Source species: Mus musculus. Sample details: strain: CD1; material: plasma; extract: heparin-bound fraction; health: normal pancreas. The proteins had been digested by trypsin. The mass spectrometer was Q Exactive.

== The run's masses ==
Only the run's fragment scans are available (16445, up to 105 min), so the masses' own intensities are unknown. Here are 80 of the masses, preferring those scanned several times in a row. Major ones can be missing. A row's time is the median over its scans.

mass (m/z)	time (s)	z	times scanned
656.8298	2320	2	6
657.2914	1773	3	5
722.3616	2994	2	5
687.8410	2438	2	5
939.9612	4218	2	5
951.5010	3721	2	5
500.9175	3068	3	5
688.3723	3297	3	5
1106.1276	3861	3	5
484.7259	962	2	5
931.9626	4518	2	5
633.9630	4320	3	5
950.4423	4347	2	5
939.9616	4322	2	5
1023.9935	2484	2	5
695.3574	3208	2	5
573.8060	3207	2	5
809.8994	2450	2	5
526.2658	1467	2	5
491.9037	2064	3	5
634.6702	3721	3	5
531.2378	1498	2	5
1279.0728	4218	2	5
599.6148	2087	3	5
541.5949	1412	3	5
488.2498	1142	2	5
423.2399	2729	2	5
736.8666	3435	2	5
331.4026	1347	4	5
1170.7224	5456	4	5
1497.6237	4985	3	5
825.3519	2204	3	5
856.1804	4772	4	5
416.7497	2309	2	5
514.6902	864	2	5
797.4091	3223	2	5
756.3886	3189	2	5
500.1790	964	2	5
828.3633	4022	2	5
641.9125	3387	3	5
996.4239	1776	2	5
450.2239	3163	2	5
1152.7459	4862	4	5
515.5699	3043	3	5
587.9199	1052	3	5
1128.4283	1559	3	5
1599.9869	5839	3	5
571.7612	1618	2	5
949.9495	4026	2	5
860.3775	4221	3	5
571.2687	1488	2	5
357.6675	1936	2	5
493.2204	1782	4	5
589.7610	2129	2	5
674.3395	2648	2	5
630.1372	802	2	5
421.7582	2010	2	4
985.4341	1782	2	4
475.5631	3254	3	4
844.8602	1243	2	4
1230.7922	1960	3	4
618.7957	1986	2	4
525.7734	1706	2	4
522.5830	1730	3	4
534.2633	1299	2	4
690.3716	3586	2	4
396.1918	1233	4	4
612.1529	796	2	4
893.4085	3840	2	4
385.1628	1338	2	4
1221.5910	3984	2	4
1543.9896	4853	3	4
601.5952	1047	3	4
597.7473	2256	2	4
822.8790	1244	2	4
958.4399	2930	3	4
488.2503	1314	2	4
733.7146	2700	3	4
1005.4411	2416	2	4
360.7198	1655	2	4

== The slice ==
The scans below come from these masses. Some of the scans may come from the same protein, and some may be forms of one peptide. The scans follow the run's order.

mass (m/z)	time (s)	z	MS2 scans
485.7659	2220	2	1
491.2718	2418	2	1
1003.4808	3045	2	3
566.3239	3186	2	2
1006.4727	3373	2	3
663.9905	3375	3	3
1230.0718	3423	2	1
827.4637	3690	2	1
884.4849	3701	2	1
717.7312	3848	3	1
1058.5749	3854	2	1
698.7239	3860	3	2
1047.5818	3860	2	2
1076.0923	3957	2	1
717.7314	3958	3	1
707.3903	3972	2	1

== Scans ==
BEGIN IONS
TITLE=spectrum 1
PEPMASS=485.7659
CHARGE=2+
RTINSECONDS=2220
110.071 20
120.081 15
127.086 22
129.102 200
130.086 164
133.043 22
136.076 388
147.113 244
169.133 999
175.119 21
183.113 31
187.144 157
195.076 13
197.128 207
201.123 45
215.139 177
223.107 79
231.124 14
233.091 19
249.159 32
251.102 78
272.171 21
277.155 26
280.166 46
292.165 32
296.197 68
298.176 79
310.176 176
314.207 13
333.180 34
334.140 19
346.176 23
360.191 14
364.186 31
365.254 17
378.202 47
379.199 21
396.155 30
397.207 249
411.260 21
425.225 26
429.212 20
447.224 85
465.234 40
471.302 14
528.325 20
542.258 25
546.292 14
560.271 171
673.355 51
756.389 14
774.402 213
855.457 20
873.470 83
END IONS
Peptide: PVTLYSYK (99%)
Fragment annotation: {"147.113": "y1+", "310.176": "y2+", "397.207": "y3+", "560.271": "y4+", "673.355": "y5+", "774.402": "y6+", "873.470": "y7+", "197.128": "b2+", "298.176": "b3+", "411.260": "b4+", "129.102": "y1-H2O+", "130.086": "y1-NH3+", "292.165": "y2-H2O+", "379.199": "y3-H2O+", "542.258": "y4-H2O+", "756.389": "y6-H2O+", "855.457": "y7-H2O+", "280.166": "b3-H2O+", "169.133": "a2+", "183.113": "VT-H2O internal", "187.144": "TL-CO internal", "201.123": "VT internal", "215.139": "TL internal", "223.107": "YS-CO internal", "233.091": "YS-H2O internal", "249.159": "LY-CO internal", "251.102": "YS internal", "277.155": "LY internal", "296.197": "VTL-H2O internal", "314.207": "VTL internal", "346.176": "LYS-H2O internal", "360.191": "TLY-H2O internal", "364.186": "LYS internal", "378.202": "TLY internal", "465.234": "TLYS internal", "136.076": "imm. Y"}

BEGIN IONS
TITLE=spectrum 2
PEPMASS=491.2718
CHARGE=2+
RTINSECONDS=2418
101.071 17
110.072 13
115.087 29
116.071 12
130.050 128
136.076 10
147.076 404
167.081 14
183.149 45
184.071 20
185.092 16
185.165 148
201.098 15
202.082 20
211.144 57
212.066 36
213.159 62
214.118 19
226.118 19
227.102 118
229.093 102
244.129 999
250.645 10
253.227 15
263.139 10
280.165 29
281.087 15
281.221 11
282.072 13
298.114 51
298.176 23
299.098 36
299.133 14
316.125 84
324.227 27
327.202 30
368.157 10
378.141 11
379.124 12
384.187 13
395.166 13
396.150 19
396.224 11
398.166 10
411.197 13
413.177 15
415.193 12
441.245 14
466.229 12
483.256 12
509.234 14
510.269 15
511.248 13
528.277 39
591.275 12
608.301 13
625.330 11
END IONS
Peptide: LVNNSPLPQ (99%)
Fragment annotation: {"147.076": "y1+", "244.129": "y2+", "213.159": "b2+", "327.202": "b3+", "441.245": "b4+", "528.277": "b5+", "625.330": "b6+", "130.050": "y1-NH3+", "226.118": "y2-H2O+", "227.102": "y2-NH3+", "510.269": "b5-H2O+", "511.248": "b5-NH3+", "608.301": "b6-NH3+", "185.165": "a2+", "167.081": "SP-H2O internal", "183.149": "PL-CO internal", "184.071": "NS-H2O internal", "185.092": "SP internal", "201.098": "NN-CO internal", "202.082": "NS internal", "211.144": "PL internal", "214.118": "VN internal", "229.093": "NN internal", "280.165": "SPL-H2O internal", "298.114": "NNS-H2O internal", "298.176": "SPL internal", "299.133": "NSP internal", "316.125": "NNS internal", "413.177": "NNSP internal", "415.193": "VNNS internal", "101.071": "imm. Q"}

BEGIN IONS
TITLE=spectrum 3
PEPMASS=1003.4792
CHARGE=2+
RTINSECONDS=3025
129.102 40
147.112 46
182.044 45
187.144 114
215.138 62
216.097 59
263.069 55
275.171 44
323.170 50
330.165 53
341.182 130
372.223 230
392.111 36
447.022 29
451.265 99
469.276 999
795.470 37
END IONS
Peptide: TLDM(+15.99)ENFNTEVNIPPGAK (90%)
Fragment annotation: {"147.112": "y1+", "275.171": "y3+", "372.223": "y4+", "469.276": "y5+", "795.470": "y8+", "215.138": "b2+", "330.165": "b3+", "129.102": "y1-H2O+", "187.144": "a2+", "216.097": "NT internal", "263.069": "DM(+15.99) internal", "323.170": "PPGA internal", "392.111": "DM(+15.99)E internal"}

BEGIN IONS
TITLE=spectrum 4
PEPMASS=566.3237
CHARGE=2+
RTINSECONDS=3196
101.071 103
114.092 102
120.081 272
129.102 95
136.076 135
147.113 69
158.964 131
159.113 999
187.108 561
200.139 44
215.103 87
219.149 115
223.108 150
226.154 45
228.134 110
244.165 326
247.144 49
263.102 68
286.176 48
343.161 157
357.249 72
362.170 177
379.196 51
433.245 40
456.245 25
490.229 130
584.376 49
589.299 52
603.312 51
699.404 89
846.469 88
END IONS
Peptide: SVVFDVQIPK (99%)
Fragment annotation: {"147.113": "y1+", "244.165": "y2+", "357.249": "y3+", "584.376": "y5+", "699.404": "y6+", "846.469": "y7+", "187.108": "b2+", "286.176": "b3+", "433.245": "b4+", "129.102": "y1-H2O+", "226.154": "y2-H2O+", "159.113": "a2+", "200.139": "VQ-CO internal", "215.103": "DV internal", "219.149": "VF-CO internal", "228.134": "VQ internal", "247.144": "VF internal", "263.102": "FD internal", "343.161": "DVQ internal", "362.170": "VFD internal", "456.245": "DVQI internal", "490.229": "FDVQ internal", "101.071": "imm. Q", "120.081": "imm. F"}

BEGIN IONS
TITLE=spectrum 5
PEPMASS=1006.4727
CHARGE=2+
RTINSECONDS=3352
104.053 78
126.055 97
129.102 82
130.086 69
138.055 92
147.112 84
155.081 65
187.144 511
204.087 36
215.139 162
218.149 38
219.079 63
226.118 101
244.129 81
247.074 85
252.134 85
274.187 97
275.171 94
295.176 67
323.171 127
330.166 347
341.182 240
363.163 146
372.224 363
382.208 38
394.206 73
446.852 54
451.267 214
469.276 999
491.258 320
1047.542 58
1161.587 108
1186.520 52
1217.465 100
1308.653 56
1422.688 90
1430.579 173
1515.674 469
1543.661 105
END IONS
Relative to scan 3, the neutral mass is about 5.99 Da heavier. The peaks in common include scan 3's b2+, b3+, y1+, y3+, y4+ and y5+.
Peptide: TLDMENFNTEVNIPPGAK, carrying a sodium ion in place of a proton (+21.982 Da) at an undetermined site (90%)
Fragment annotation: {"147.112": "y1+", "218.149": "y2+", "275.171": "y3+", "372.224": "y4+", "469.276": "y5+", "1047.542": "y10+", "1161.587": "y11+", "1308.653": "y12+", "1422.688": "y13+", "215.139": "b2+", "330.166": "b3+", "1217.465": "b10+", "1430.579": "b12+", "1543.661": "b13+", "129.102": "y1-H2O+", "130.086": "y1-NH3+", "187.144": "a2+", "1515.674": "a13+", "155.081": "PG internal", "219.079": "DM-CO internal", "226.118": "PGA internal", "247.074": "DM internal", "252.134": "PPG internal", "323.171": "PPGA internal", "363.163": "FNT internal", "104.053": "imm. M"}

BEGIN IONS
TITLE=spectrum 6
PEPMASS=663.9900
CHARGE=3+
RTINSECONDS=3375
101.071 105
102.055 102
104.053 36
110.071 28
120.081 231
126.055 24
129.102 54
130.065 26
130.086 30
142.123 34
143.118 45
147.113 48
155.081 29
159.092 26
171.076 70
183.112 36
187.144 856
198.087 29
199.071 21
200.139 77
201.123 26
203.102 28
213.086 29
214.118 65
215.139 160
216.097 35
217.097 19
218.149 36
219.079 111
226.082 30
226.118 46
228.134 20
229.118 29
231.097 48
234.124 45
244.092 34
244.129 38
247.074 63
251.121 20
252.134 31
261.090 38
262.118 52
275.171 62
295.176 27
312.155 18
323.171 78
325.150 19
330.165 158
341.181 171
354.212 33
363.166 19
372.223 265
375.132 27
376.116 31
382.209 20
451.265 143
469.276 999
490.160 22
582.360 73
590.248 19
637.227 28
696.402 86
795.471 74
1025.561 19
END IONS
Against scan 3, this peptide measures about 16.00 Da lighter. The peaks in common include that scan's b2+, b3+, y1+, y3+, y4+, y5+ and y8+.
Peptide: TLDMENFNTEVNIPPGAK (99%)
Fragment annotation: {"147.113": "y1+", "218.149": "y2+", "275.171": "y3+", "372.223": "y4+", "469.276": "y5+", "582.360": "y6+", "696.402": "y7+", "795.471": "y8+", "1025.561": "y10+", "215.139": "b2+", "330.165": "b3+", "590.248": "b5+", "129.102": "y1-H2O+", "130.086": "y1-NH3+", "200.139": "y2-H2O+", "201.123": "y2-NH3+", "354.212": "y4-H2O+", "312.155": "b3-H2O+", "187.144": "a2+", "155.081": "PG internal", "198.087": "NT-H2O internal", "203.102": "TE-CO internal", "213.086": "TE-H2O internal", "214.118": "VN internal", "216.097": "NT internal", "219.079": "DM-CO internal", "226.082": "EN-H2O internal", "226.118": "PGA internal", "228.134": "NI internal", "229.118": "LD internal", "231.097": "TE internal", "234.124": "NF-CO internal", "244.092": "EN internal", "247.074": "DM internal", "252.134": "PPG internal", "261.090": "ME internal", "262.118": "NF internal", "323.171": "PPGA internal", "363.166": "FNT internal", "375.132": "MEN internal", "376.116": "DME internal", "490.160": "DMEN internal", "102.055": "imm. E", "104.053": "imm. M", "120.081": "imm. F"}

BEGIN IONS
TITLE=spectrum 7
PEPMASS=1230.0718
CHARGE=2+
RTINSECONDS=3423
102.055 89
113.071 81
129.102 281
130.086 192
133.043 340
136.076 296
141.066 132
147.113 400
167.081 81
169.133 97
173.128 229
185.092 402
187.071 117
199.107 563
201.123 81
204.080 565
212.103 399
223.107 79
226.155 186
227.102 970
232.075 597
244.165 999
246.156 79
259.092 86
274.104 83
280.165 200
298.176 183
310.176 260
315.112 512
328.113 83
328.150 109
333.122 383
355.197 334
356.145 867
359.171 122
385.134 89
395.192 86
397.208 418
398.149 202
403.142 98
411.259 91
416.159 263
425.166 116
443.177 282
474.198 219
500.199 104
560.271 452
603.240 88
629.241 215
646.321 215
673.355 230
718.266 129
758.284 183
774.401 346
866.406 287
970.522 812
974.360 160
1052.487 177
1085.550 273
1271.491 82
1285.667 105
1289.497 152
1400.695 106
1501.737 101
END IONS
Relative to scan 1, this peptide measures about 1488.61 Da heavier. Recurring here: that scan's y1+, y2+, y3+, y4+, y5+ and y6+.
Peptide: SLPEESGEETDTVDPVTLYSYK (99%)
Fragment annotation: {"147.113": "y1+", "310.176": "y2+", "397.208": "y3+", "560.271": "y4+", "673.355": "y5+", "774.401": "y6+", "970.522": "y8+", "1085.550": "y9+", "1285.667": "y11+", "1400.695": "y12+", "1501.737": "y13+", "201.123": "b2+", "298.176": "b3+", "129.102": "y1-H2O+", "130.086": "y1-NH3+", "280.165": "b3-H2O+", "173.128": "a2+", "274.104": "ESG internal", "356.145": "PEE internal", "403.142": "EESG internal", "411.259": "PVTL internal", "443.177": "PEES internal", "500.199": "PEESG internal", "629.241": "PEESGE internal", "102.055": "imm. E", "136.076": "imm. Y"}

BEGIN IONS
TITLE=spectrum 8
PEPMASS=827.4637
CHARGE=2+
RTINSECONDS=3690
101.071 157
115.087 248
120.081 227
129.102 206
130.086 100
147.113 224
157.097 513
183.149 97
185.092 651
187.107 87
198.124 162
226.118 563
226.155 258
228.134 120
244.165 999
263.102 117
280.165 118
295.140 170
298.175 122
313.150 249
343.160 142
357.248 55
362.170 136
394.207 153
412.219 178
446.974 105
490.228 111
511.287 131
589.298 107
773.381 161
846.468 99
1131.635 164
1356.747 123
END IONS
Against scan 4, this peptide measures about 522.28 Da heavier. Shared peaks include that scan's y1+, y2+, y3+ and y7+.
Peptide: SPLPQSVVFDVQIPK (99%)
Fragment annotation: {"147.113": "y1+", "244.165": "y2+", "357.248": "y3+", "846.468": "y7+", "1131.635": "y10+", "1356.747": "y12+", "185.092": "b2+", "298.175": "b3+", "129.102": "y1-H2O+", "130.086": "y1-NH3+", "226.155": "y2-H2O+", "280.165": "b3-H2O+", "157.097": "a2+", "187.107": "SV internal", "198.124": "PQ-CO internal", "226.118": "PQ internal", "228.134": "VQ internal", "263.102": "FD internal", "295.140": "PQS-H2O internal", "313.150": "PQS internal", "343.160": "DVQ internal", "362.170": "VFD internal", "412.219": "PQSV internal", "490.228": "FDVQ internal", "511.287": "PQSVV internal", "101.071": "imm. Q", "120.081": "imm. F"}

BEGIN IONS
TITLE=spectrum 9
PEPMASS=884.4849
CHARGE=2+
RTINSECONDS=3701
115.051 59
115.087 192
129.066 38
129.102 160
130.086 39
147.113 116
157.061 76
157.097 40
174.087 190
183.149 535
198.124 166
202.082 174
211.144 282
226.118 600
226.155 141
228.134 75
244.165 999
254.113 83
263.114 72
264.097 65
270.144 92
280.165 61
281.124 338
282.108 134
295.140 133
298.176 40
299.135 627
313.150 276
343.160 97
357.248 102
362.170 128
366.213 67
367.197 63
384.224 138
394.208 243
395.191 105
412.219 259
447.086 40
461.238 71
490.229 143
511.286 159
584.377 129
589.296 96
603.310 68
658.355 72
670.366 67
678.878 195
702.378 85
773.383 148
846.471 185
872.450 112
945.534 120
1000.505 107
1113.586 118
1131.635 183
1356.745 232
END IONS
Against scan 8, this peptide measures about 114.04 Da heavier. Recurring here: scan 8's y1+, y2+, y3+, y7+, y10+ and y12+. Moved by the same mass: scan 8's b2+ to 299.135 (b3+ here), b3+ to 412.219 (b4+ here).
Peptide: NSPLPQSVVFDVQIPK (99%)
Fragment annotation: {"147.113": "y1+", "244.165": "y2+", "357.248": "y3+", "584.377": "y5+", "846.471": "y7+", "945.534": "y8+", "1131.635": "y10+", "1356.745": "y12+", "678.878": "y12++", "202.082": "b2+", "299.135": "b3+", "412.219": "b4+", "129.102": "y1-H2O+", "130.086": "y1-NH3+", "226.155": "y2-H2O+", "670.366": "y12-NH3++", "281.124": "b3-H2O+", "282.108": "b3-NH3+", "394.208": "b4-H2O+", "395.191": "b4-NH3+", "174.087": "a2+", "384.224": "a4+", "183.149": "PL-CO internal", "198.124": "PQ-CO internal", "211.144": "PL internal", "226.118": "PQ internal", "228.134": "VQ internal", "280.165": "SPL-H2O internal", "295.140": "PQS-H2O internal", "298.176": "SPL internal", "313.150": "PQS internal", "343.160": "DVQ internal", "362.170": "VFD internal", "461.238": "VVFD internal", "490.229": "FDVQ internal", "511.286": "PQSVV internal", "658.355": "PQSVVF internal"}

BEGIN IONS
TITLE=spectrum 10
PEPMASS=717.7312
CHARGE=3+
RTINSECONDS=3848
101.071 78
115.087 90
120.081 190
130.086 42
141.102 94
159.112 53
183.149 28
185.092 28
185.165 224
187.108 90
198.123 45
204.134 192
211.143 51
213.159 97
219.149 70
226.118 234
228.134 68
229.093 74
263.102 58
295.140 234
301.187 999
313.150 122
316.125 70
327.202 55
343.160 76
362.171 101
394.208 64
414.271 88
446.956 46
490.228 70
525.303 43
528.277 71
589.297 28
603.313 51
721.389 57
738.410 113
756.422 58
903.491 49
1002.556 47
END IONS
Peptide: unknown

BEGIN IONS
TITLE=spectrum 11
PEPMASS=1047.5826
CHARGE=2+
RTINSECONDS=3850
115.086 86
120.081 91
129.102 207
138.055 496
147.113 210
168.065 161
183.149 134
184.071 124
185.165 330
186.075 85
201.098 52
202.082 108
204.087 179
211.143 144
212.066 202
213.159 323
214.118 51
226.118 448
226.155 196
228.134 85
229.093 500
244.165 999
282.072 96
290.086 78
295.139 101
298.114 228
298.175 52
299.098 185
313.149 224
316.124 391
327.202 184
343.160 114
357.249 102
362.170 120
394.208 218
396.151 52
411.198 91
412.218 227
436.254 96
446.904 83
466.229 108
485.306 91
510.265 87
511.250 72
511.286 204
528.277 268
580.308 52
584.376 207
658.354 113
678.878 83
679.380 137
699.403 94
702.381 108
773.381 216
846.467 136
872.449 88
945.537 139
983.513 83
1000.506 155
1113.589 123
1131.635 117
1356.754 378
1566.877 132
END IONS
Relative to scan 9, the neutral mass is about 326.20 Da heavier. Shared peaks include that scan's y2+, y3+, y5+, y7+, y8+, y10+, y12+ and y12++. Moved by the same mass: scan 9's b2+ to 528.277 (b5+ here).
Peptide: LVNNSPLPQSVVFDVQIPK (99%)
Fragment annotation: {"147.113": "y1+", "244.165": "y2+", "357.249": "y3+", "485.306": "y4+", "584.376": "y5+", "699.403": "y6+", "846.467": "y7+", "945.537": "y8+", "1131.635": "y10+", "1356.754": "y12+", "678.878": "y12++", "1566.877": "y14+", "213.159": "b2+", "327.202": "b3+", "528.277": "b5+", "129.102": "y1-H2O+", "226.155": "y2-H2O+", "510.265": "b5-H2O+", "511.250": "b5-NH3+", "185.165": "a2+", "295.139": "PQS-H2O internal", "298.114": "NNS-H2O internal", "298.175": "SPL internal", "313.149": "PQS internal", "316.124": "NNS internal", "343.160": "DVQ internal", "362.170": "VFD internal", "412.218": "NSPL internal", "436.254": "PLPQ internal", "511.286": "PQSVV internal", "658.354": "PQSVVF internal", "120.081": "imm. F", "679.380": "y12++ iso1"}

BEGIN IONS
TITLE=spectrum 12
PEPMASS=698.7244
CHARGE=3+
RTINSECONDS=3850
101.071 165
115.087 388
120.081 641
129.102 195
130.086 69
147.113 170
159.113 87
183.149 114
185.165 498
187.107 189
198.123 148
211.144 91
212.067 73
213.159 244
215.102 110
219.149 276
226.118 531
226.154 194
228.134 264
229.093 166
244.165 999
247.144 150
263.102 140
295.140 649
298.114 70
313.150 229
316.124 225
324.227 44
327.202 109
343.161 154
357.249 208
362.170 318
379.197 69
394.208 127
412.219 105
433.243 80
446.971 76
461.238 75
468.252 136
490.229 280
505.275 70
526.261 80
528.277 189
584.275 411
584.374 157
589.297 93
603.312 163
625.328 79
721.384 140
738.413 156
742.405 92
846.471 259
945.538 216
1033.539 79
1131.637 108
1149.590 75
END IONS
The same neutral mass as scan 11, at another charge and at about the same time. Recurring here: scan 11's b5+, y1+, y2+, y3+, y5+, y7+, y8+ and y10+.
Peptide: LVNNSPLPQSVVFDVQIPK (99%)
Fragment annotation: {"147.113": "y1+", "244.165": "y2+", "357.249": "y3+", "584.374": "y5+", "846.471": "y7+", "945.538": "y8+", "1131.637": "y10+", "213.159": "b2+", "327.202": "b3+", "528.277": "b5+", "625.328": "b6+", "738.413": "b7+", "129.102": "y1-H2O+", "130.086": "y1-NH3+", "226.154": "y2-H2O+", "721.384": "b7-NH3+", "1033.539": "b10-NH3+", "185.165": "a2+", "295.140": "PQS-H2O internal", "298.114": "NNS-H2O internal", "313.150": "PQS internal", "316.124": "NNS internal", "343.161": "DVQ internal", "362.170": "VFD internal", "412.219": "NSPL internal", "433.243": "SVVF internal", "461.238": "VVFD internal", "490.229": "FDVQ internal", "101.071": "imm. Q", "120.081": "imm. F"}

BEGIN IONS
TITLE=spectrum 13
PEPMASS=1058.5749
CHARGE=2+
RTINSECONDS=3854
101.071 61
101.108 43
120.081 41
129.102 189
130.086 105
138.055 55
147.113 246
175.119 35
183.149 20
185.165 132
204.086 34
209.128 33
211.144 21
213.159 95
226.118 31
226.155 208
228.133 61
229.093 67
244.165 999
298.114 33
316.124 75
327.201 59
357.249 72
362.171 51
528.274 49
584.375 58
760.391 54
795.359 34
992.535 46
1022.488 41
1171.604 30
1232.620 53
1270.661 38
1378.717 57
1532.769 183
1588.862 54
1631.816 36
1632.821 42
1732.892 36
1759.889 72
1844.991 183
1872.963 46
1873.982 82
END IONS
Peptide: no peptide assigned

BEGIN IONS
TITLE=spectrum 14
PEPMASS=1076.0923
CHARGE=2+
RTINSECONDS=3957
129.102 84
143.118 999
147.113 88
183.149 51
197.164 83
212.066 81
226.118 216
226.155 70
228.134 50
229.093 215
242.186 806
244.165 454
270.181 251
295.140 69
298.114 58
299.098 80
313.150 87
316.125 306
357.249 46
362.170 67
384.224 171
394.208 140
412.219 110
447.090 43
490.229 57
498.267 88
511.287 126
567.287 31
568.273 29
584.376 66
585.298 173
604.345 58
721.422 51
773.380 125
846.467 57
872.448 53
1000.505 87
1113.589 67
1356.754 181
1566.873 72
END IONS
Relative to scan 12, this peptide measures about 57.02 Da heavier. Shared peaks include that scan's y1+, y2+, y3+, y5+ and y7+. Shifted by that mass: that scan's b2+ to 270.181, b3+ to 384.224, b5+ to 585.298.
Peptide: (+57.02)-LVNNSPLPQSVVFDVQIPK (70%)
Fragment annotation: {"147.113": "y1+", "244.165": "y2+", "357.249": "y3+", "584.376": "y5+", "846.467": "y7+", "1356.754": "y12+", "270.181": "b2+", "384.224": "b3+", "498.267": "b4+", "585.298": "b5+", "129.102": "y1-H2O+", "226.155": "y2-H2O+", "567.287": "b5-H2O+", "568.273": "b5-NH3+", "143.118": "a1+", "242.186": "a2+", "226.118": "PQ internal", "228.134": "VQ internal", "229.093": "NN internal", "295.140": "PQS-H2O internal", "298.114": "NNS-H2O internal", "313.150": "PQS internal", "316.125": "NNS internal", "362.170": "VFD internal", "412.219": "NSPL internal", "490.229": "FDVQ internal", "511.287": "PQSVV internal"}

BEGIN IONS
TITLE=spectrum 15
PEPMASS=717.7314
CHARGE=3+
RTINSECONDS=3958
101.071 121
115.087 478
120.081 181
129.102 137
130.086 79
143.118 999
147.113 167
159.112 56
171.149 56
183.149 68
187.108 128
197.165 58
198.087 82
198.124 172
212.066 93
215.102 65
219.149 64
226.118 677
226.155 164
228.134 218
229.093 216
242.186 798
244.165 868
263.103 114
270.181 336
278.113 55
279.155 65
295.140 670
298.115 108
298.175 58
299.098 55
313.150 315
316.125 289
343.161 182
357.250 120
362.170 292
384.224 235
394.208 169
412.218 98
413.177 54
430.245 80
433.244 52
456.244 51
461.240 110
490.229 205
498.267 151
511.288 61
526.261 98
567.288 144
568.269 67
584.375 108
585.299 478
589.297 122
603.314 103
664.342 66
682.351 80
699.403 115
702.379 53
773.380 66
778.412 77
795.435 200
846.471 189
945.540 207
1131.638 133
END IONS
Relative to scan 12, the neutral mass is about 57.02 Da heavier. Recurring here: scan 12's y1+, y2+, y3+, y5+, y7+, y8+ and y10+. Shifted by that mass: scan 12's b2+ to 270.181, b3+ to 384.224, b5+ to 585.299, b6+ to 682.351, b7+ to 795.435.
Peptide: (+57.02)-LVNNSPLPQSVVFDVQIPK (70%)
Fragment annotation: {"147.113": "y1+", "244.165": "y2+", "357.250": "y3+", "584.375": "y5+", "699.403": "y6+", "846.471": "y7+", "945.540": "y8+", "1131.638": "y10+", "270.181": "b2+", "384.224": "b3+", "498.267": "b4+", "585.299": "b5+", "682.351": "b6+", "795.435": "b7+", "129.102": "y1-H2O+", "130.086": "y1-NH3+", "226.155": "y2-H2O+", "567.288": "b5-H2O+", "568.269": "b5-NH3+", "664.342": "b6-H2O+", "778.412": "b7-NH3+", "143.118": "a1+", "242.186": "a2+", "159.112": "SV-CO internal", "187.108": "SV internal", "198.124": "PQ-CO internal", "215.102": "DV internal", "226.118": "PQ internal", "228.134": "VQ internal", "229.093": "NN internal", "263.103": "FD internal", "295.140": "PQS-H2O internal", "298.115": "NNS-H2O internal", "298.175": "SPL internal", "313.150": "PQS internal", "316.125": "NNS internal", "343.161": "DVQ internal", "362.170": "VFD internal", "412.218": "NSPL internal", "413.177": "NNSP internal", "433.244": "SVVF internal", "456.244": "DVQI internal", "461.240": "VVFD internal", "490.229": "FDVQ internal", "511.288": "PQSVV internal", "101.071": "imm. Q", "120.081": "imm. F"}

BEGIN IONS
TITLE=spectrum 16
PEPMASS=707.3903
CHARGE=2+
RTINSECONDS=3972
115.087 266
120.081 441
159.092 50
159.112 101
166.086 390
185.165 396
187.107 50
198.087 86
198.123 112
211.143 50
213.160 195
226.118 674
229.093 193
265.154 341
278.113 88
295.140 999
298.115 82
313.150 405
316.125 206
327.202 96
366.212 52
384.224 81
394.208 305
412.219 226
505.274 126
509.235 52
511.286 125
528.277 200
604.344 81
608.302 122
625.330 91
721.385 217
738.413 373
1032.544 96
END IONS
Against scan 2, the neutral mass is about 432.24 Da heavier. Recurring here: scan 2's b2+, b3+, b5+ and b6+.
Peptide: LVNNSPLPQSVVF (99%)
Fragment annotation: {"166.086": "y1+", "265.154": "y2+", "213.160": "b2+", "327.202": "b3+", "528.277": "b5+", "625.330": "b6+", "738.413": "b7+", "608.302": "b6-NH3+", "721.385": "b7-NH3+", "1032.544": "b10-H2O+", "185.165": "a2+", "159.112": "SV-CO internal", "187.107": "SV internal", "198.123": "PQ-CO internal", "211.143": "PL internal", "226.118": "PQ internal", "229.093": "NN internal", "295.140": "PQS-H2O internal", "298.115": "NNS-H2O internal", "313.150": "PQS internal", "316.125": "NNS internal", "412.219": "NSPL internal", "511.286": "PQSVV internal", "120.081": "imm. F"}

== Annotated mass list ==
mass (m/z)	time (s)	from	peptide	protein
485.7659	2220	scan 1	PVTLYSYK	Itih2
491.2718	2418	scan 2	LVNNSPLPQ	Itih2
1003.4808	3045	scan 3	TLDM(+15.99)ENFNTEVNIPPGAK	Itih2
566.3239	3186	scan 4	SVVFDVQIPK	Itih2
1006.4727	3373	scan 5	TLDMENFNTEVNIPPGAK + a sodium ion in place of a proton (+21.982 Da) (site open)	Itih2
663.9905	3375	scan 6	TLDMENFNTEVNIPPGAK	Itih2
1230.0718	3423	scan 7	SLPEESGEETDTVDPVTLYSYK	Itih2
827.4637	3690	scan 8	SPLPQSVVFDVQIPK	Itih2
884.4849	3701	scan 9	NSPLPQSVVFDVQIPK	Itih2
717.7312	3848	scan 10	unlabelled	-
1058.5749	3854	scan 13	unlabelled	-
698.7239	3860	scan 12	LVNNSPLPQSVVFDVQIPK	Itih2
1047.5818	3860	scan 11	LVNNSPLPQSVVFDVQIPK	Itih2
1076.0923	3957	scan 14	(+57.02)-LVNNSPLPQSVVFDVQIPK (uncertain)	Itih2, if the peptide is right
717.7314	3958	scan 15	(+57.02)-LVNNSPLPQSVVFDVQIPK (uncertain)	Itih2, if the peptide is right
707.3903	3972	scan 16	LVNNSPLPQSVVF	Itih2

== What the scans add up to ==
- Scans 1, 2, 3, 4, 5, 6, 7, 8, 9, 11, 12 and 16: 9 peptides of Inter-alpha-trypsin inhibitor heavy chain H2 (Itih2, Q61703). These scans cover residues 55-76, 94-112 and 159-176 of its 946 residues. Scans 14 and 15 may belong here too.